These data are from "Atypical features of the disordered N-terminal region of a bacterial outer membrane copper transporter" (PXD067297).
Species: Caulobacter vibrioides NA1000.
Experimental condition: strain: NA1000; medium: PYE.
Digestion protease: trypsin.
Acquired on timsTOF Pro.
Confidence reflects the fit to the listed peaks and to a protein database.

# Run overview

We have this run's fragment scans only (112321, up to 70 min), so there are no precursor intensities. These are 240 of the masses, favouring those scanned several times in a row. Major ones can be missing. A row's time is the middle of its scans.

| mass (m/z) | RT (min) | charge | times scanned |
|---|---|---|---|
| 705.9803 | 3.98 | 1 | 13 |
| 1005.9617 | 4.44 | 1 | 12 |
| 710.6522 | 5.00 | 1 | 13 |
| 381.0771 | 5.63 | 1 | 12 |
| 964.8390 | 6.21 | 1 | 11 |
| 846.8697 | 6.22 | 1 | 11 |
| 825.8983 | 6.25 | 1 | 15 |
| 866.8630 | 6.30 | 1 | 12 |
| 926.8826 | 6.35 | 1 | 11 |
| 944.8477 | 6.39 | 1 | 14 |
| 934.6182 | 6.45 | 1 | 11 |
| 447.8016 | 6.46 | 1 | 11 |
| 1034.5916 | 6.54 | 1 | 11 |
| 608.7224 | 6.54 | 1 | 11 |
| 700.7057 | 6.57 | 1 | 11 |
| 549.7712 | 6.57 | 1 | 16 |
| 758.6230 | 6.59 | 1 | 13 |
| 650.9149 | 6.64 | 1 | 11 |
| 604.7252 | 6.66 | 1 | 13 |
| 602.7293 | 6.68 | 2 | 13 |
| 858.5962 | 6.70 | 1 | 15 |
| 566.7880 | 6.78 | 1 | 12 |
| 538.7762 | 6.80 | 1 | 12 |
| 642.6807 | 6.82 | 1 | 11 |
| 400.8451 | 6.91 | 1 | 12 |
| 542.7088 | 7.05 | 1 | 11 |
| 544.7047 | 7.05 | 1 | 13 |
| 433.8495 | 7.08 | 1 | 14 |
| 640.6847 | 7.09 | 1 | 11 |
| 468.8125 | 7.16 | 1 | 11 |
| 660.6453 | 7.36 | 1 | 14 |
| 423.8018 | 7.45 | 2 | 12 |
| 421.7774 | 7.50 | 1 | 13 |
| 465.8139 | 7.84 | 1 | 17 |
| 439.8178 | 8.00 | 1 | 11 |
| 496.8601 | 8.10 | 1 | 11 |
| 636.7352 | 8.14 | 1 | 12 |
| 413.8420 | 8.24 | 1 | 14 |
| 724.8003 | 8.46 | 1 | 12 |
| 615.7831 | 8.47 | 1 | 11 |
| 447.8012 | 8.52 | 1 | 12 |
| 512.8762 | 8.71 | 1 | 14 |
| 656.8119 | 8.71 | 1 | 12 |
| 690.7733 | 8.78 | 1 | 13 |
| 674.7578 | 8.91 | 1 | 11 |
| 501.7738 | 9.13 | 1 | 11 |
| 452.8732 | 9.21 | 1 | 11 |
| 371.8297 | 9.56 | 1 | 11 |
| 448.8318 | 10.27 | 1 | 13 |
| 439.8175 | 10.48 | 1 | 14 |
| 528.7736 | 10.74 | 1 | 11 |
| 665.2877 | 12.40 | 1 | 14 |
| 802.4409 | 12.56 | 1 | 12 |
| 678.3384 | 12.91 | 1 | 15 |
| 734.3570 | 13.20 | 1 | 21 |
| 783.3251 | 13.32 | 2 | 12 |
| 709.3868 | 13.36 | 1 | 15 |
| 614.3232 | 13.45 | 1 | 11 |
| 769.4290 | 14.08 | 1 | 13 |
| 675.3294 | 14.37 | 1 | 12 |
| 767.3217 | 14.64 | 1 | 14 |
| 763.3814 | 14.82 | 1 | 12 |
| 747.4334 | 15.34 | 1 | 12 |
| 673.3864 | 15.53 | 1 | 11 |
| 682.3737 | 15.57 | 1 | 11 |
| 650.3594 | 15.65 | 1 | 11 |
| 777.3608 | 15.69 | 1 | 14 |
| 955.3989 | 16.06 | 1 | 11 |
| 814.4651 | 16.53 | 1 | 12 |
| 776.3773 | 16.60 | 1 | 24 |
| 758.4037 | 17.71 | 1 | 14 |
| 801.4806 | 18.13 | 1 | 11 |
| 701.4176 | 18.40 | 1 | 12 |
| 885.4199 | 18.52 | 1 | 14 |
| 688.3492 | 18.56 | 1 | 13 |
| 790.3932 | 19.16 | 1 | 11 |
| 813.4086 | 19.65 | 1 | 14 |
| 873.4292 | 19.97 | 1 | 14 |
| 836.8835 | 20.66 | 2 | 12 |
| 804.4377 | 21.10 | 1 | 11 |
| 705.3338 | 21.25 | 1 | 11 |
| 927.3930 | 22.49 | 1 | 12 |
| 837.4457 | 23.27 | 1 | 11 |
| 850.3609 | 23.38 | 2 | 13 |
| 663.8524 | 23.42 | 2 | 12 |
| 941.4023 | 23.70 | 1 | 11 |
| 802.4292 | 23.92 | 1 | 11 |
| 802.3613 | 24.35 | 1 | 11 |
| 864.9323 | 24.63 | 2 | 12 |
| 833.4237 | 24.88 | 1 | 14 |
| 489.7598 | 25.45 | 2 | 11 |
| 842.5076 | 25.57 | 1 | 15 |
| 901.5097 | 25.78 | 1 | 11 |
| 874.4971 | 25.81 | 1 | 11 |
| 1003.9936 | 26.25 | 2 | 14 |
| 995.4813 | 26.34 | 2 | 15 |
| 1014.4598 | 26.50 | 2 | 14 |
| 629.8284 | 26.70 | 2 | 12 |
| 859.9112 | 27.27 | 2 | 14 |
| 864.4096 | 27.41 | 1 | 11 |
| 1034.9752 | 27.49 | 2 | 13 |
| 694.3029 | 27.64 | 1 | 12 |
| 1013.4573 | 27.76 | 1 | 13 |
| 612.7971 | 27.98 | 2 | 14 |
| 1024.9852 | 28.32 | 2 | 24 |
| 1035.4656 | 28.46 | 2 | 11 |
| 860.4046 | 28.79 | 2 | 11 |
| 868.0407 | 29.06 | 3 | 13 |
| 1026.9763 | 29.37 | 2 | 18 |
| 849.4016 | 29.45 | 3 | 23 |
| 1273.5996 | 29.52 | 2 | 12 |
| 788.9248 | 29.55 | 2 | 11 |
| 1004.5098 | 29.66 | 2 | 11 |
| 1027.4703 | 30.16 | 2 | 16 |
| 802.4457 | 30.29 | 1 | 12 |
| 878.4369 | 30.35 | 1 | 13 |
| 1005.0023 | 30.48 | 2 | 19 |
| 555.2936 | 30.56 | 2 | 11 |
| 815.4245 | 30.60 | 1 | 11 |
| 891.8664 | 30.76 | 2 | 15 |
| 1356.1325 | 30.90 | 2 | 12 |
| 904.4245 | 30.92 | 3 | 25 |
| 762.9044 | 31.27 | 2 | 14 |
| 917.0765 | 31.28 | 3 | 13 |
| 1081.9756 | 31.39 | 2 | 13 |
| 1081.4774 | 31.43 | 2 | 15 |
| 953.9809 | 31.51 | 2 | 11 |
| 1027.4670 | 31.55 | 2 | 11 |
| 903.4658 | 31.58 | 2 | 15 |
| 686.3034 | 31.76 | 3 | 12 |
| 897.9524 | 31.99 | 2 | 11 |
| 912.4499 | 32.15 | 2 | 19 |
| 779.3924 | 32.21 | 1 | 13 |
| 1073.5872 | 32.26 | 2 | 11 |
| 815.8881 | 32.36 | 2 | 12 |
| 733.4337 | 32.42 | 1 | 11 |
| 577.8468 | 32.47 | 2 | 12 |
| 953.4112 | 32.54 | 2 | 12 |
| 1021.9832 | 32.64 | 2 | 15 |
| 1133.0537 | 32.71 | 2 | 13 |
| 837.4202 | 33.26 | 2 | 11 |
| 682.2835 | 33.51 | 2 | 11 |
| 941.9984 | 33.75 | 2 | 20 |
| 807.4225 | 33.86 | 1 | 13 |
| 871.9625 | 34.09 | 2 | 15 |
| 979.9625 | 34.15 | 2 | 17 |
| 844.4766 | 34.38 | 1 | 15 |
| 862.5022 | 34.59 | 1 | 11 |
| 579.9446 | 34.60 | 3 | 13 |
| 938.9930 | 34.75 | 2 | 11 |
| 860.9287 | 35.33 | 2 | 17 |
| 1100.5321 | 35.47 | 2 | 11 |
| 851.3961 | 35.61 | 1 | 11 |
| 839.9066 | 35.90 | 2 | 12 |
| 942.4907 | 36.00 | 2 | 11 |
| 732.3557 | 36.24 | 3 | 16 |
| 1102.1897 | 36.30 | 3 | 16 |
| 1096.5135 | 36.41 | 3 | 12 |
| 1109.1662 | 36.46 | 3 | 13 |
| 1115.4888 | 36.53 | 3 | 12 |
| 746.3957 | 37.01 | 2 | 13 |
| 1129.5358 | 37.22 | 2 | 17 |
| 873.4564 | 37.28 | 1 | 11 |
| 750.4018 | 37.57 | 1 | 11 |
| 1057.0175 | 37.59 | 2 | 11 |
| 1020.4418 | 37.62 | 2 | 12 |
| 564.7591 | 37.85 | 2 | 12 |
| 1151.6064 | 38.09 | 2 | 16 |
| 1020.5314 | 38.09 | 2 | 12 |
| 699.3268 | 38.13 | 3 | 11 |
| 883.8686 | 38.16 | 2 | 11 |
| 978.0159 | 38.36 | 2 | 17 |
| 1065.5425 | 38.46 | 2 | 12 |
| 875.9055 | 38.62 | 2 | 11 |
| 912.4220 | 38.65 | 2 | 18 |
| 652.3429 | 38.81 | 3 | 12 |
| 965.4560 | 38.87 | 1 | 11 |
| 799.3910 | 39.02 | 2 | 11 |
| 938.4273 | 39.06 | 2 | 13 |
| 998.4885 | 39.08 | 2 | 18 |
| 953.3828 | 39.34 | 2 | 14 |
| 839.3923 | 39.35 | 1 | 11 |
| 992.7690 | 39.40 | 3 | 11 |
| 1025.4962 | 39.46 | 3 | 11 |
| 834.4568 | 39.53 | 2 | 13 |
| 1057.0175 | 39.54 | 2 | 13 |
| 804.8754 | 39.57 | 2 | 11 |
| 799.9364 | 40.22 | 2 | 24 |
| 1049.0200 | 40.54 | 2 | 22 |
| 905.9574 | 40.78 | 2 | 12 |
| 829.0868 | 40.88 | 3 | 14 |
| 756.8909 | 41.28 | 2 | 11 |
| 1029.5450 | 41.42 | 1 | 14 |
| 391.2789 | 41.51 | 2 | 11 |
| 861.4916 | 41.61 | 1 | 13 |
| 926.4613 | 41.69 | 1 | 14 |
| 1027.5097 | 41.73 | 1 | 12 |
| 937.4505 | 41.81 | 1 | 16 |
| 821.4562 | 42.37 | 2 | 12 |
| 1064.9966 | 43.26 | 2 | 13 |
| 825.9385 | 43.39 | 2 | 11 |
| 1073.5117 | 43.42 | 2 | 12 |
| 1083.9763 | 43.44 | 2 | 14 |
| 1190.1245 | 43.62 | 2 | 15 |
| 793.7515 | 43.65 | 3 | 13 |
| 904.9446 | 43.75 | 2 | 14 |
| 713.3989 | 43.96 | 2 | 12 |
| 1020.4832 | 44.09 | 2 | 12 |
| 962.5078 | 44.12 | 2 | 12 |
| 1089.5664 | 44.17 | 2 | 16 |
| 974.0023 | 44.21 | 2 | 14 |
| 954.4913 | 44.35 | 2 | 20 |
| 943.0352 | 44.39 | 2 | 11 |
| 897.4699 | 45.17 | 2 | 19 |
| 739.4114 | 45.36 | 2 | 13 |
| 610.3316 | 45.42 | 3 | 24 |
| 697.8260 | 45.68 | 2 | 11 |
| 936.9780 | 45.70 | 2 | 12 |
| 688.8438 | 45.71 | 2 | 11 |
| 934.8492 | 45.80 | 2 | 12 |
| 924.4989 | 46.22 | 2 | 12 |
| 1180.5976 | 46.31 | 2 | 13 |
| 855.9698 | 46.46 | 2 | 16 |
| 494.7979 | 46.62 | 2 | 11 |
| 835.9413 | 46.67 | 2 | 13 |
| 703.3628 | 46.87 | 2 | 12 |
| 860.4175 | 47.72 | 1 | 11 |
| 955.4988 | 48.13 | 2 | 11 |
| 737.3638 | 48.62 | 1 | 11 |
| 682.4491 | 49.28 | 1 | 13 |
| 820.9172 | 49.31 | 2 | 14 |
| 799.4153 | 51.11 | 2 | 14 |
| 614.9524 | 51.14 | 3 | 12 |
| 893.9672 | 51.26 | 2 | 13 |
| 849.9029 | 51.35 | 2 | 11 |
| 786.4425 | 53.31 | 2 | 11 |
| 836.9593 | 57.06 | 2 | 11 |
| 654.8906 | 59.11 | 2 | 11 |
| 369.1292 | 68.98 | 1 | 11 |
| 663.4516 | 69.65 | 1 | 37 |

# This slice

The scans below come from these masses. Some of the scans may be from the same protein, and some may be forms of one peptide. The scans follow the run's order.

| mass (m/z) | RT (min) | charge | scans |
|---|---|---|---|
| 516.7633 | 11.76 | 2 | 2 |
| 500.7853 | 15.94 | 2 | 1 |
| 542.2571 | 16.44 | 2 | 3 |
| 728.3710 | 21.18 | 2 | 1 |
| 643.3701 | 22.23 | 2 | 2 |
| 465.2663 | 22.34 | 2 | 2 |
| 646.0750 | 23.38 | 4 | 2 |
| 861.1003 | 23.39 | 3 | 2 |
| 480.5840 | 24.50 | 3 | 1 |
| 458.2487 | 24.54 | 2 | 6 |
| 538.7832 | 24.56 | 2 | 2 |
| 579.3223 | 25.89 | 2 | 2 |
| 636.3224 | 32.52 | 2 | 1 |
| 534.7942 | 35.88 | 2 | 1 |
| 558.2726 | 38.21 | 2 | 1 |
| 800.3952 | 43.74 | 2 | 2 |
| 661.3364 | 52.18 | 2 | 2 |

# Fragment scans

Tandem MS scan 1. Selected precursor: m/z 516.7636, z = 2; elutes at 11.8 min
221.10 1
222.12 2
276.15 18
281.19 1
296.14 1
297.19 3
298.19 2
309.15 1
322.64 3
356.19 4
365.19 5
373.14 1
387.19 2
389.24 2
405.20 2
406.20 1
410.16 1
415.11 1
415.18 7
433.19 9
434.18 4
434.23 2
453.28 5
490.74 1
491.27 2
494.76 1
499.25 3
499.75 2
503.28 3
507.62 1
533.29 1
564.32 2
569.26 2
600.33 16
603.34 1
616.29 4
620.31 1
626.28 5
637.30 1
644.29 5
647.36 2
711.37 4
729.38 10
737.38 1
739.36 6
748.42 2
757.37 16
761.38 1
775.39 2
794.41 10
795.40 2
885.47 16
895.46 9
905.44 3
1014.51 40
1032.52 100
Matched peaks:
  276.15 y2 +KE
  389.24 y3 +I
  503.28 y5 +GG
  600.33 y6 +P
  794.41 y8 +GH
  895.46 y9 +T
  296.14 b3 +HTG
  433.19 b4 +H
  644.29 b7 +PGG
  757.37 b8 +I
  885.47 b9 +K
  221.10 b2-H2O
  415.18 b4-H2O
  569.26 b6-H2O
  626.28 b7-H2O
  739.36 b8-H2O
  434.23 b9-H2O++
  405.20 a4
  616.29 a7
  729.38 a8
  1032.52 precursor
  453.28 internal PGGIK
Candidates, best first:
* HTGHPGGIKE (0.99)
Protein: Large ribosomal subunit protein uL13 (rplM, A0A0H3C7X8)

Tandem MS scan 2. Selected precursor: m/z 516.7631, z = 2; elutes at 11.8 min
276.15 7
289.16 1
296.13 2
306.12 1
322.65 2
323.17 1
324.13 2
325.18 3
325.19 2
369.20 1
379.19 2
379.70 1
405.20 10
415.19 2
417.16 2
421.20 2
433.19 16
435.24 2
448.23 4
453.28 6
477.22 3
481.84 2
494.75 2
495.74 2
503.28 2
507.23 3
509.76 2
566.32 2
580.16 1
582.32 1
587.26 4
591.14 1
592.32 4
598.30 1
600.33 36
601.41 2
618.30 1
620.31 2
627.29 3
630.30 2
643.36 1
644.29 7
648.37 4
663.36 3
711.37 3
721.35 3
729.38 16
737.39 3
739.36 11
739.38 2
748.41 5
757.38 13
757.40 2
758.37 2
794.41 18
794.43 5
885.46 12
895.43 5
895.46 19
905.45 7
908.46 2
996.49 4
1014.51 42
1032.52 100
The same precursor as scan 1 and at about the same time. Shared peaks include scan 1's b7, b8, b9, y2, y5, y6, y8 and y9.
Matched peaks:
  276.15 y2 +KE
  503.28 y5 +GGI
  600.33 y6 +P
  737.39 y7 +H
  369.20 y7++
  794.41 y8 +G
  895.46 y9 +T
  448.23 y9++
  296.13 b3 +HTG
  433.19 b4 +H
  587.26 b6 +PG
  644.29 b7 +G
  322.65 b7++
  757.38 b8 +I
  379.19 b8++
  885.46 b9 +K
  582.32 y6-H2O
  415.19 b4-H2O
  739.36 b8-H2O
  405.20 a4
  729.38 a8
  1032.52 precursor
  453.28 internal PGGIK
Candidates, best first:
* HTGHPGGIKE (0.99)
Protein: Large ribosomal subunit protein uL13 (rplM, A0A0H3C7X8)

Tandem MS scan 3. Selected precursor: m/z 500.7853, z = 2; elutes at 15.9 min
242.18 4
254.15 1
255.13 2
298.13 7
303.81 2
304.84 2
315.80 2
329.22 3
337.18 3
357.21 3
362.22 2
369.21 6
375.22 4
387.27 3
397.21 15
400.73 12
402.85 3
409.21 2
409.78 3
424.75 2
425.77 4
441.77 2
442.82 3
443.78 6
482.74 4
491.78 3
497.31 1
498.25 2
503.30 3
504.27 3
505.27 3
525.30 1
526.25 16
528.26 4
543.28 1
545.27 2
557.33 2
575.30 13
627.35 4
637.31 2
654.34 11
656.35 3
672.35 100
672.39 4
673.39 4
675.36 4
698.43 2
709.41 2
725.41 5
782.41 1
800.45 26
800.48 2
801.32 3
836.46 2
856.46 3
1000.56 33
Matched peaks:
  375.22 y3 +VEK
  504.27 y4 +E
  575.30 y5 +A
  672.35 y6 +P
  800.45 y7 +K
  400.73 y7++
  329.22 b3 +SLK
  497.31 b5 +PA
  725.41 b7 +EV
  357.21 y3-H2O
  654.34 y6-H2O
  836.46 b8-H2O
  491.78 precursor-H2O++
  1000.56 precursor
  397.21 internal PAEV
  526.25 internal PAEVE
Candidates, best first:
* SLKPAEVEK (0.99)
Protein: Large ribosomal subunit protein uL13 (rplM, A0A0H3C7X8)

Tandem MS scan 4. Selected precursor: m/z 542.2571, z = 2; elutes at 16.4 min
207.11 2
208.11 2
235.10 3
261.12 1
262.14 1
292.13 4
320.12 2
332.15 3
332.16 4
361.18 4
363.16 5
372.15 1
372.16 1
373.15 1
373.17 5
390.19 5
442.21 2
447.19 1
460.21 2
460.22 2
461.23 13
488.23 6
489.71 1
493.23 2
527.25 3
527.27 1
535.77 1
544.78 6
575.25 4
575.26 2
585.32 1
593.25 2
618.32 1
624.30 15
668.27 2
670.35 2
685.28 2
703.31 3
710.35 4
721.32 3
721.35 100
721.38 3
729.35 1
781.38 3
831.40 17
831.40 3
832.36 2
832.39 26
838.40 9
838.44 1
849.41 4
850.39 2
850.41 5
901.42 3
Matched peaks:
  721.35 y7
  361.18 y7++
  849.41 y8 +Q
  235.10 b2 +FS
  363.16 b3 +Q
  721.32 b7
  831.40 y8-H2O
  832.39 y8-NH3
  460.21 y9-NH3++
  703.31 b7-H2O
  207.11 a2
Candidates, best first:
* FSQVDGSSTR (0.80)
Protein: histidine kinase (B7Z12_22045, A0A258CNB3), if the peptide is right

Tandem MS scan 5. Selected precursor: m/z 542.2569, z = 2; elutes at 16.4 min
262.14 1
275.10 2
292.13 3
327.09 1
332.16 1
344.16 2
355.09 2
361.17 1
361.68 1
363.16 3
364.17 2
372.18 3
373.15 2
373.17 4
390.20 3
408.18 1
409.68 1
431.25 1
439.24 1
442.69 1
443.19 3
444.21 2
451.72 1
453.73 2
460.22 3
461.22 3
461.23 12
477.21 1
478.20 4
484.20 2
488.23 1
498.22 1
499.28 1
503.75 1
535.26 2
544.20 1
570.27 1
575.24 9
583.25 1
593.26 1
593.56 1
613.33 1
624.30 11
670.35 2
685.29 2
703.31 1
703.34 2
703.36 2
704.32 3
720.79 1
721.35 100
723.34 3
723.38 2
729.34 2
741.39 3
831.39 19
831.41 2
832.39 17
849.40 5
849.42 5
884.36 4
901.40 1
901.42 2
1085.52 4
Matched peaks:
  721.35 y7
  361.17 y7++
  849.40 y8 +Q
  363.16 b3 +FSQ
  703.34 y7-H2O
  704.32 y7-NH3
  831.39 y8-H2O
  832.39 y8-NH3
  703.31 b7-H2O
Candidates, best first:
* FSQVDGSSTR (0.60)
Protein: histidine kinase (B7Z12_22045, A0A258CNB3), if the peptide is right

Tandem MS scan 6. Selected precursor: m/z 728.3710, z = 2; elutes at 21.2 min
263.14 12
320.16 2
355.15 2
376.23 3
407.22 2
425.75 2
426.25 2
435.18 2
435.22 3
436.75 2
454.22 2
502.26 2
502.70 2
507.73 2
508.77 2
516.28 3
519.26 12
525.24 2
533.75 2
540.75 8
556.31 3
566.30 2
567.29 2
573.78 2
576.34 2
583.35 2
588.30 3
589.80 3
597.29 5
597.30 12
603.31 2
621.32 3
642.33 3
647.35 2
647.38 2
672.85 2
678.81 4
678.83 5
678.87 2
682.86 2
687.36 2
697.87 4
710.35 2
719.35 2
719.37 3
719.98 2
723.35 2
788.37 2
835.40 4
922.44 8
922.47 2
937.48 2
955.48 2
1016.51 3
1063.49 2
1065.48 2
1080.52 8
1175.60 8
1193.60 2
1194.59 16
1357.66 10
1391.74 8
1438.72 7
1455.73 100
Matched peaks:
  519.26 y4
  647.35 y5 +K
  835.40 y7 +GM
  922.44 y8 +S
  1080.52 y10 +GT
  1193.60 y11 +L
  597.30 y11++
  678.83 y12++ +Y
  263.14 b2 +VY
  621.32 b6
  937.48 b9 +GMK
  1063.49 y10-NH3
  1175.60 y11-H2O
  588.30 y11-H2O++
  516.28 b5-H2O
  603.31 b6-H2O
  1016.51 b10-H2O
  508.77 b10-H2O++
  719.37 precursor-H2O++
  1455.73 precursor
  435.22 internal YLGT
Candidates, best first:
* VYLGTSGMKPQM(ox)K (0.99)
Protein: Histidine--tRNA ligase (hisS, Q9A2P3)

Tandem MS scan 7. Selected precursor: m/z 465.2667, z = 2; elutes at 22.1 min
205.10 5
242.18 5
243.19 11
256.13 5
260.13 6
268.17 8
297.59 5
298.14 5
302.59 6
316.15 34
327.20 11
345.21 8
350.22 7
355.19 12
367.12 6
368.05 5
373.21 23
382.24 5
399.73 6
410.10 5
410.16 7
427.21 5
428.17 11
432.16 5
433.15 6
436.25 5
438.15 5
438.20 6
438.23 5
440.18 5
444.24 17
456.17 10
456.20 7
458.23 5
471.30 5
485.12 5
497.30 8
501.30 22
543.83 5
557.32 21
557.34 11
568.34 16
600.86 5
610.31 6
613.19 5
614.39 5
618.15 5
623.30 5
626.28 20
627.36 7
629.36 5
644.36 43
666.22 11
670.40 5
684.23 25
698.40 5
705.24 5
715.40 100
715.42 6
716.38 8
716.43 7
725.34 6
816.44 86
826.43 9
Matched peaks:
  316.15 y3 +PAE
  444.24 y4 +K
  557.32 y5 +L
  644.36 y6 +S
  715.40 y7 +A
  816.44 y8 +T
  373.21 b4
  614.39 b6 +LK
  298.14 y3-H2O
  427.21 y4-NH3
  399.73 y8-H2O++
  268.17 b3-H2O
  355.19 b4-H2O
  345.21 a4
Candidates, best first:
* ITASLKPAE (0.99)
Protein: Large ribosomal subunit protein uL13 (rplM, A0A0H3C7X8)

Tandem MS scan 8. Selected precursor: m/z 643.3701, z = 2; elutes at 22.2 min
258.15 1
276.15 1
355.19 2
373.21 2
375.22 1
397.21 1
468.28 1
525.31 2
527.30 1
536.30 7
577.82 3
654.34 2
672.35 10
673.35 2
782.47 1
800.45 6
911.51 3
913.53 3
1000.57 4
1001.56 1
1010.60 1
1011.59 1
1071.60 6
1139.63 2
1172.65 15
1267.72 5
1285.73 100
Compared with scan 3, the neutral mass is about 285.17 Da heavier. Shared peaks include that scan's y3, y6 and y7. Shifted by that mass: scan 3's b5 to 782.47 (b8 here), b7 to 1010.60 (b10 here).
Matched peaks:
  276.15 y2 +EK
  375.22 y3 +V
  672.35 y6 +PAE
  800.45 y7 +K
  913.53 y8 +L
  1000.57 y9 +S
  1071.60 y10 +A
  536.30 y10++
  1172.65 y11 +T
  373.21 b4
  782.47 b8
  911.51 b9 +E
  1010.60 b10 +V
  1139.63 b11 +E
  258.15 y2-H2O
  654.34 y6-H2O
  527.30 y10-H2O++
  577.82 y11-H2O++
  355.19 b4-H2O
  468.28 b5-H2O
  1285.73 precursor
  397.21 internal PAEV
Candidates, best first:
* ITASLKPAEVEK (0.99)
Protein: Large ribosomal subunit protein uL13 (rplM, A0A0H3C7X8)

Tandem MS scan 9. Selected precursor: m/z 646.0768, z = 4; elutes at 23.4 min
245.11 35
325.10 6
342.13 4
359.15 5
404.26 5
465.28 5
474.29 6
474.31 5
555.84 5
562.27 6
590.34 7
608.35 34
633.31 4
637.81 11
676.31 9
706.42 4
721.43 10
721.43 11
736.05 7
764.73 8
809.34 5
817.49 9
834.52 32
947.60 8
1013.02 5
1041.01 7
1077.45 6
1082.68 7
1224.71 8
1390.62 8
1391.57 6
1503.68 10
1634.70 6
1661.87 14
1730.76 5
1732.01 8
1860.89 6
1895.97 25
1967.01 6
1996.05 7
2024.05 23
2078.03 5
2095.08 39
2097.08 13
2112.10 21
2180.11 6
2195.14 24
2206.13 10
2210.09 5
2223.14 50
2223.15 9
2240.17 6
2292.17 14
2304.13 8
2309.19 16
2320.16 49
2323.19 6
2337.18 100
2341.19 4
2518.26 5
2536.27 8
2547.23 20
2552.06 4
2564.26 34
Matched peaks:
  245.11 y2 +PE
  359.15 y3 +N
  1634.70 y14
  608.35 b5
  721.43 b6 +L
  834.52 b7 +L
  947.60 b8 +I
  474.31 b8++
  555.84 b9++ +Y
  1224.71 b10 +N
  1661.87 b14
  1895.97 b16 +PH
  2024.05 b17 +Q
  2095.08 b18 +A
  2223.14 b19 +Q
  2337.18 b20 +N
  342.13 y3-NH3
  809.34 y14-NH3++
  1730.76 y15-NH3
  590.34 b5-H2O
  817.49 b7-NH3
  2078.03 b18-NH3
  2206.13 b19-NH3
  2320.16 b20-NH3
  1996.05 a17
  2195.14 a19
  2309.19 a20
  465.28 internal LTHL
  562.27 internal PHQAQ
Candidates, best first:
* KQLTHLLIYNNGEHPHQAQNPE (0.99)
Protein: Large ribosomal subunit protein uL13 (rplM, A0A0H3C7X8)

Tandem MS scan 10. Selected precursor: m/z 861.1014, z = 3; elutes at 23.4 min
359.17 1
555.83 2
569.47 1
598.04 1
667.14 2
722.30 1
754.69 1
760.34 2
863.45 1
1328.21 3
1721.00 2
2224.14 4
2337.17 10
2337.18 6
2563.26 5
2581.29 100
Matched peaks: nothing assigned
Candidates, best first: unknown

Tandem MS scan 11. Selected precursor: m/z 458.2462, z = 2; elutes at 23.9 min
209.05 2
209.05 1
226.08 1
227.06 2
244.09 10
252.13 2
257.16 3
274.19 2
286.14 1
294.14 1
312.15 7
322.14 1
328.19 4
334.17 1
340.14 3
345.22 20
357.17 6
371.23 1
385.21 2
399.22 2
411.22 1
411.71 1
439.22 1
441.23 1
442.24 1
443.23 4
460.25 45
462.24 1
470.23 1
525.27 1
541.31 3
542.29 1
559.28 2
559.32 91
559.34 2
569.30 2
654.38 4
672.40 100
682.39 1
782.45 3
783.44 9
Matched peaks:
  274.19 y2 +VR
  345.22 y3 +A
  460.25 y4 +D
  559.32 y5 +V
  672.40 y6 +L
  244.09 b2 +DQ
  357.17 b3 +L
  257.16 y2-NH3
  442.24 y4-H2O
  443.23 y4-NH3
  541.31 y5-H2O
  542.29 y5-NH3
  654.38 y6-H2O
  328.19 y6-NH3++
  782.45 y7-H2O
  783.44 y7-NH3
  226.08 b2-H2O
  227.06 b2-NH3
  340.14 b3-NH3
  439.22 b4-NH3
  286.14 internal VDA
  399.22 internal LVDA
Candidates, best first:
* DQLVDAVR (0.99)
Protein: Histidine--tRNA ligase (hisS, Q9A2P3)

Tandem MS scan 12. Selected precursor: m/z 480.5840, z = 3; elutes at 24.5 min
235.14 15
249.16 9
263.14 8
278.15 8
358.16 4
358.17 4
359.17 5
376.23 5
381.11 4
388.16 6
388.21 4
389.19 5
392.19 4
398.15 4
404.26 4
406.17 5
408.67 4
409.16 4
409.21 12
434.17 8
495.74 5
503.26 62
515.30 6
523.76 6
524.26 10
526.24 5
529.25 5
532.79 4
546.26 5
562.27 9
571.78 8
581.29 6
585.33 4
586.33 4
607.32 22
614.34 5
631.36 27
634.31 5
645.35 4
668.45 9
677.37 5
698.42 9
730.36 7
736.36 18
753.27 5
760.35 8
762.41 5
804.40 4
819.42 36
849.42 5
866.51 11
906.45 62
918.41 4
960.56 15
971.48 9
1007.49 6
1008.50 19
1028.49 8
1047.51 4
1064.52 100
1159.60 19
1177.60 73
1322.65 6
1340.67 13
Relative to scan 6, the neutral mass is about 16.00 Da lighter. Shared peaks include that scan's b2. Moved by the same mass: that scan's y4 to 503.26, y5 to 631.36, y7 to 819.42, y8 to 906.45, y10 to 1064.52.
Matched peaks:
  278.15 y2 +MK
  503.26 y4 +PQ
  631.36 y5 +K
  762.41 y6 +M
  819.42 y7 +G
  906.45 y8 +S
  1007.49 y9 +T
  1064.52 y10 +G
  1177.60 y11 +L
  1340.67 y12 +Y
  263.14 b2 +VY
  389.19 y3-NH3
  614.34 y5-NH3
  495.74 y9-NH3++
  1047.51 y10-NH3
  523.76 y10-H2O++
  524.26 y10-NH3++
  1159.60 y11-H2O
  1322.65 y12-H2O
  235.14 a2
Candidates, best first:
* VYLGTSGMKPQMK (0.99)
Protein: Histidine--tRNA ligase (hisS, Q9A2P3)

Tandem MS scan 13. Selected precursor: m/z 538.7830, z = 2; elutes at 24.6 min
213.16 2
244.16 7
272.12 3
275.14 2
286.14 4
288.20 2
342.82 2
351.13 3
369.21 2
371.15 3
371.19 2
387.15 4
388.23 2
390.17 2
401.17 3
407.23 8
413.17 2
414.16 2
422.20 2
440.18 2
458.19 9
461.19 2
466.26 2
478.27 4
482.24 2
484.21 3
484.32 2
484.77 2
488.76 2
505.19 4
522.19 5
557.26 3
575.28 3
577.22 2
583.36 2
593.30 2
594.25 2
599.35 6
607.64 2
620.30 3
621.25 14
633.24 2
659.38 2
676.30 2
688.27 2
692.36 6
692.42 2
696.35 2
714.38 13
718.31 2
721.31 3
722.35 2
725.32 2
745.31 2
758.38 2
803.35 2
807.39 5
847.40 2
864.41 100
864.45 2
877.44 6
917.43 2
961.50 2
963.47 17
Matched peaks:
  244.16 y2 +PK
  407.23 y3 +Y
  478.27 y4 +A
  593.30 y5 +D
  692.36 y6 +V
  807.39 y7 +D
  864.41 y8 +G
  963.47 y9 +V
  482.24 y9++
  213.16 b2 +LV
  575.28 y5-H2O
  847.40 y8-NH3
  466.26 b5-H2O
  272.12 internal VGD
  286.14 internal VDA
  387.15 internal GDVD
  401.17 internal DVDA
Candidates, best first:
* LVGDVDAYPK (0.99)
Protein: Coenzyme Q-binding protein (CCNA_01810, A0A0H3C8V5)

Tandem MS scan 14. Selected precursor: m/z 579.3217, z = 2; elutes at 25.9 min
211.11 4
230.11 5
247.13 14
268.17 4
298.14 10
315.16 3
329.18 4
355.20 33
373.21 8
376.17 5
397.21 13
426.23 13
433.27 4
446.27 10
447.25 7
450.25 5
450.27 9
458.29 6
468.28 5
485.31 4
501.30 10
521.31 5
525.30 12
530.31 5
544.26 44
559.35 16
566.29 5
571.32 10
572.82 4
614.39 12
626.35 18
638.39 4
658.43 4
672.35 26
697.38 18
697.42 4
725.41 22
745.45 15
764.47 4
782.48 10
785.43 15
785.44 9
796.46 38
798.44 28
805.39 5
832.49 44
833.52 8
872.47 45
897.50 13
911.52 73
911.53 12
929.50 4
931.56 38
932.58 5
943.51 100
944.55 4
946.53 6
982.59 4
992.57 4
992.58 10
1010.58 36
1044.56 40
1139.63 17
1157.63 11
Compared with scan 8, this peptide measures about 128.10 Da lighter. The peaks in common include that scan's b4, b8, b9 and b10. Moved by the same mass: that scan's y3 to 247.13 (y2 here), y6 to 544.26 (y5 here), y7 to 672.35 (y6 here), y8 to 785.44 (y7 here), y9 to 872.47 (y8 here).
Matched peaks:
  247.13 y2 +VE
  376.17 y3 +E
  544.26 y5 +PA
  672.35 y6 +K
  785.44 y7 +L
  872.47 y8 +S
  943.51 y9 +A
  1044.56 y10 +T
  373.21 b4
  614.39 b6 +LK
  782.48 b8 +PA
  911.52 b9 +E
  1010.58 b10 +V
  268.17 b3-H2O
  355.20 b4-H2O
  468.28 b5-H2O
  992.58 b10-H2O
  982.59 a10
  1157.63 precursor
  298.14 internal PAE
  397.21 internal PAEV
Candidates, best first:
* ITASLKPAEVE (0.99)
Protein: Large ribosomal subunit protein uL13 (rplM, A0A0H3C7X8)

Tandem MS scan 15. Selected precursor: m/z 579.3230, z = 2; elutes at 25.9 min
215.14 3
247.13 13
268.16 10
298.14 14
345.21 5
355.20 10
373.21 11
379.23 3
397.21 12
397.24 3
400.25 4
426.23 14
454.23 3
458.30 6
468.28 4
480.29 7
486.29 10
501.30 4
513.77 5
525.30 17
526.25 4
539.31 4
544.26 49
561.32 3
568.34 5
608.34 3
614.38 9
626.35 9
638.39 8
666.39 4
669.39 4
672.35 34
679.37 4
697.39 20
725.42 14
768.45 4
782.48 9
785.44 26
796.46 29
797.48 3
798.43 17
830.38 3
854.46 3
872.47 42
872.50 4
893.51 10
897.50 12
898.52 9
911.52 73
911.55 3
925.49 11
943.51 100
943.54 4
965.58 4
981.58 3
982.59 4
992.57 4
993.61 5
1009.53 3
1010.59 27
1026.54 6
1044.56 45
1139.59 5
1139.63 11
Same precursor as scan 14 and at about the same time. Shared peaks include that scan's b10, y2, y5, y6, y7, y8, y9 and y10.
Matched peaks:
  247.13 y2 +VE
  544.26 y5 +PAE
  672.35 y6 +K
  785.44 y7 +L
  872.47 y8 +S
  943.51 y9 +A
  1044.56 y10 +T
  215.14 b2 +IT
  373.21 b4 +AS
  486.29 b5 +L
  614.38 b6 +K
  782.48 b8 +PA
  911.52 b9 +E
  1010.59 b10 +V
  526.25 y5-H2O
  854.46 y8-H2O
  925.49 y9-H2O
  1026.54 y10-H2O
  513.77 y10-H2O++
  268.16 b3-H2O
  355.20 b4-H2O
  468.28 b5-H2O
  893.51 b9-H2O
  992.57 b10-H2O
  345.21 a4
  458.30 a5
  982.59 a10
  298.14 internal PAE
  397.21 internal PAEV
  400.25 internal ASLK
  426.23 internal KPAE
Candidates, best first:
* ITASLKPAEVE (0.99)
Protein: Large ribosomal subunit protein uL13 (rplM, A0A0H3C7X8)

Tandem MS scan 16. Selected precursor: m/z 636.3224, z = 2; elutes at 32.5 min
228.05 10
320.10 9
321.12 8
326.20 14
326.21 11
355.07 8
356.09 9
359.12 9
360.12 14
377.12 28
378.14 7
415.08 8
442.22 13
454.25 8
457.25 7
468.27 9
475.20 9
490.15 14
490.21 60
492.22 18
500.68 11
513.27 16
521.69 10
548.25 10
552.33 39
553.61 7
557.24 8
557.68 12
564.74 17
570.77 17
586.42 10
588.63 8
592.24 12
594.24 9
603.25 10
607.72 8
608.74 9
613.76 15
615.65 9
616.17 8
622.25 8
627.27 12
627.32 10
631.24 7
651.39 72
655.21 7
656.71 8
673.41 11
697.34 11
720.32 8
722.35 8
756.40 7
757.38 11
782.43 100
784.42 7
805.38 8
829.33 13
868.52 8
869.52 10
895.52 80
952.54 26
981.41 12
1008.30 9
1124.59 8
Matched peaks:
  320.10 y3 +GDE
  490.21 y5 +LG
  720.32 y7 +VM
  552.33 b6
  651.39 b7 +V
  326.20 b7++
  782.43 b8 +M
  895.52 b9 +L
  952.54 b10 +G
  1124.59 b12 +GD
  359.12 y4-H2O
  603.25 y6-H2O
  468.27 b10-NH3++
  627.32 precursor-H2O++
Candidates, best first:
* RGAPAVVMLGGDE (0.99)
Protein: Histidine--tRNA ligase (hisS, Q9A2P3)

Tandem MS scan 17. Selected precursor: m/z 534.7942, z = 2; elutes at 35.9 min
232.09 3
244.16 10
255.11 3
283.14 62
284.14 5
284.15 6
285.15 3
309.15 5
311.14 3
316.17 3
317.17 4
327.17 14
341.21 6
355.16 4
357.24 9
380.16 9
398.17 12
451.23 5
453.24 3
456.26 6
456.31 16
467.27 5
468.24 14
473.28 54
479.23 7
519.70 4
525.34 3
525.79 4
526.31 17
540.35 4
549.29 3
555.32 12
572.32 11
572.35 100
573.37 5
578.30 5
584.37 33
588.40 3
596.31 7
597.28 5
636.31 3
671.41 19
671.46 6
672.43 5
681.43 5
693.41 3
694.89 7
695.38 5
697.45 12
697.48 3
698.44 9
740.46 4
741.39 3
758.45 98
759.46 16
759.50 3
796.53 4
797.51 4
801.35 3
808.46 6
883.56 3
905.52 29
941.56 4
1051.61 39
Matched peaks:
  473.28 y4
  572.35 y5 +V
  671.41 y6 +V
  758.45 y7 +S
  905.52 y8 +F
  311.14 b2 +YF
  398.17 b3 +S
  596.31 b5 +VV
  456.26 y4-NH3
  555.32 y5-NH3
  380.16 b3-H2O
  479.23 b4-H2O
  578.30 b5-H2O
  283.14 a2
  525.79 precursor-H2O++
Candidates, best first:
* YFSVVGQLR (0.99)
Protein: Histidine--tRNA ligase (hisS, Q9A2P3)

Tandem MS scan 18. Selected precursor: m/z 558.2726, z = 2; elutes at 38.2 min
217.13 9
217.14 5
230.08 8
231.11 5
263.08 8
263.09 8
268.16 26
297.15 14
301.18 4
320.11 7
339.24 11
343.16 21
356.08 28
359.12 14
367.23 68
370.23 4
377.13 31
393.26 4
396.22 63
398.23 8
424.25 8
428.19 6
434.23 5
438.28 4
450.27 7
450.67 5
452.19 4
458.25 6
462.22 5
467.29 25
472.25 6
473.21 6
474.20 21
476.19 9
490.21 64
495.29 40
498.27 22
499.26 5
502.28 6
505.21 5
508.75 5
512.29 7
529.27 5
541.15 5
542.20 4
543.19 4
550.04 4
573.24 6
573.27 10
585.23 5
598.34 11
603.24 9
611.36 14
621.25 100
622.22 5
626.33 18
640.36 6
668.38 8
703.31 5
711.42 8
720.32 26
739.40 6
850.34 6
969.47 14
Against scan 16, this peptide measures about 156.10 Da lighter. The peaks in common include that scan's y3, y5 and y7. Moved by the same mass: that scan's b6 to 396.22 (b5 here), b7 to 495.29 (b6 here), b8 to 626.33 (b7 here).
Matched peaks:
  263.09 y2 +DE
  320.11 y3 +G
  377.13 y4 +G
  490.21 y5 +L
  621.25 y6 +M
  720.32 y7 +V
  297.15 b4
  396.22 b5 +V
  495.29 b6 +V
  626.33 b7 +M
  359.12 y4-H2O
  603.24 y6-H2O
  969.47 y10-H2O
  467.29 a6
  598.34 a7
  230.08 internal GGD
  231.11 internal VM
  498.27 internal PAVVM
  611.36 internal PAVVML
Candidates, best first:
* GAPAVVMLGGDE (0.99)
Protein: Histidine--tRNA ligase (hisS, Q9A2P3)

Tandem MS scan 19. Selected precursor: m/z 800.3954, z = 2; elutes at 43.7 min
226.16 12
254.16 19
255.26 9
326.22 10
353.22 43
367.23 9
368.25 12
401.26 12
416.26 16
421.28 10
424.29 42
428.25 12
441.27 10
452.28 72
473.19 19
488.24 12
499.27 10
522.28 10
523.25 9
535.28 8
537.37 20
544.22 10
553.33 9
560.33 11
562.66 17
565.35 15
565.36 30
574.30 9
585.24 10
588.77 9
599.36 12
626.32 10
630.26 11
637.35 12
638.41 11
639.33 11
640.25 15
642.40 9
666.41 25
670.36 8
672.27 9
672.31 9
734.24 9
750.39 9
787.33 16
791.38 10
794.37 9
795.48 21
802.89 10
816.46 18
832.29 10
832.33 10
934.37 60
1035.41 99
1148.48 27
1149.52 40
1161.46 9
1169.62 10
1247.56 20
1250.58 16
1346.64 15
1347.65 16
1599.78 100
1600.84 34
Matched peaks:
  473.19 y4
  544.22 y5 +A
  672.27 y6 +Q
  934.37 y8 +FD
  1035.41 y9 +T
  1247.56 y11 +VI
  1346.64 y12 +V
  353.22 b4
  452.28 b5 +V
  565.36 b6 +I
  666.41 b7 +T
  795.48 b8-H2O
  424.29 a5
  537.37 a6
  791.38 precursor-H2O++
  1599.78 precursor
  1347.65 y12 isotope
Candidates, best first:
* GPVVVITFDQAHMGE (0.99)
Protein: Histidine--tRNA ligase (hisS, Q9A2P3)

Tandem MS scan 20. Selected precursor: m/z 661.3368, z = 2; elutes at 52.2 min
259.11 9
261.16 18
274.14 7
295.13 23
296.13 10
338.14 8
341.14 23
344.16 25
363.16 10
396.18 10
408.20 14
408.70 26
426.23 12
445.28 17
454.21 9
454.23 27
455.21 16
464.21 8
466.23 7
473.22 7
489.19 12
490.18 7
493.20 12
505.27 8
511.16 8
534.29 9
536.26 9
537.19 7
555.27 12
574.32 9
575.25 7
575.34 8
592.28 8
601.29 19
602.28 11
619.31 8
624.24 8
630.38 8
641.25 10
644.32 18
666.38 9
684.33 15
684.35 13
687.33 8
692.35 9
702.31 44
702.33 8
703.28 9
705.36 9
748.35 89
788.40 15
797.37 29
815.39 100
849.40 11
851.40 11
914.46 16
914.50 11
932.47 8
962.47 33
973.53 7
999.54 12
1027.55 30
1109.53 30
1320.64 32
Matched peaks:
  295.13 y2 +FE
  748.35 y6
  849.40 y7 +T
  1109.53 y9 +PY
  574.32 b5
  914.46 b8 +PDQ
  1027.55 b9 +L
  999.54 a9
Candidates, best first:
* VLPYTPDQLFE (0.99)
Protein: Coenzyme Q-binding protein (CCNA_01810, A0A0H3C8V5)

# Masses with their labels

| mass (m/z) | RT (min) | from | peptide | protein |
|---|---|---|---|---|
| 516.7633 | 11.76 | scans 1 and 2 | HTGHPGGIKE | rplM |
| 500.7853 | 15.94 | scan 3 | SLKPAEVEK | rplM |
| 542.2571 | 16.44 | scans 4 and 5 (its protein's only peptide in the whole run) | FSQVDGSSTR (uncertain) | histidine kinase (A0A258CNB3), if the peptide is right (rests on one peptide) |
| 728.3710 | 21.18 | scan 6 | VYLGTSGMKPQM(ox)K | hisS |
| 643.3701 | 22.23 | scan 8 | ITASLKPAEVEK | rplM |
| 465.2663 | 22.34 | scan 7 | ITASLKPAE | rplM |
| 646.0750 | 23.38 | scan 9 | KQLTHLLIYNNGEHPHQAQNPE | rplM |
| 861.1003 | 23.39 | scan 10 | unknown | - |
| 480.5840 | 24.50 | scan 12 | VYLGTSGMKPQMK | hisS |
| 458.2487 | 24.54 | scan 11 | DQLVDAVR | hisS |
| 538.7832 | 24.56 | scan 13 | LVGDVDAYPK | Coenzyme Q-binding protein (A0A0H3C8V5) |
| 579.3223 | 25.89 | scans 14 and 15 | ITASLKPAEVE | rplM |
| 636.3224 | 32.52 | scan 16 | RGAPAVVMLGGDE | hisS |
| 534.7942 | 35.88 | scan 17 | YFSVVGQLR | hisS |
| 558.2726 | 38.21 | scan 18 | GAPAVVMLGGDE | hisS |
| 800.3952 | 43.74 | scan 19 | GPVVVITFDQAHMGE | hisS |
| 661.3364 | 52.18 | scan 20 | VLPYTPDQLFE | Coenzyme Q-binding protein (A0A0H3C8V5) |

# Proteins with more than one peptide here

- Scans 1, 2, 3, 7, 8, 9, 14 and 15: 6 peptides of Large ribosomal subunit protein uL13 (rplM, A0A0H3C7X8). These scans cover residues 4-15, 79-88 and 121-142 of its 157 residues.
- Scans 6, 11, 12, 16, 17, 18 and 19: 6 peptides of Histidine--tRNA ligase (hisS, Q9A2P3). These scans cover residues 383-406, 414-426, 431-443 and 483-490 of its 495 residues.
- Scans 13 and 20: 2 peptides of Coenzyme Q-binding protein (CCNA_01810, A0A0H3C8V5). These scans cover residues 9-29 of its 148 residues.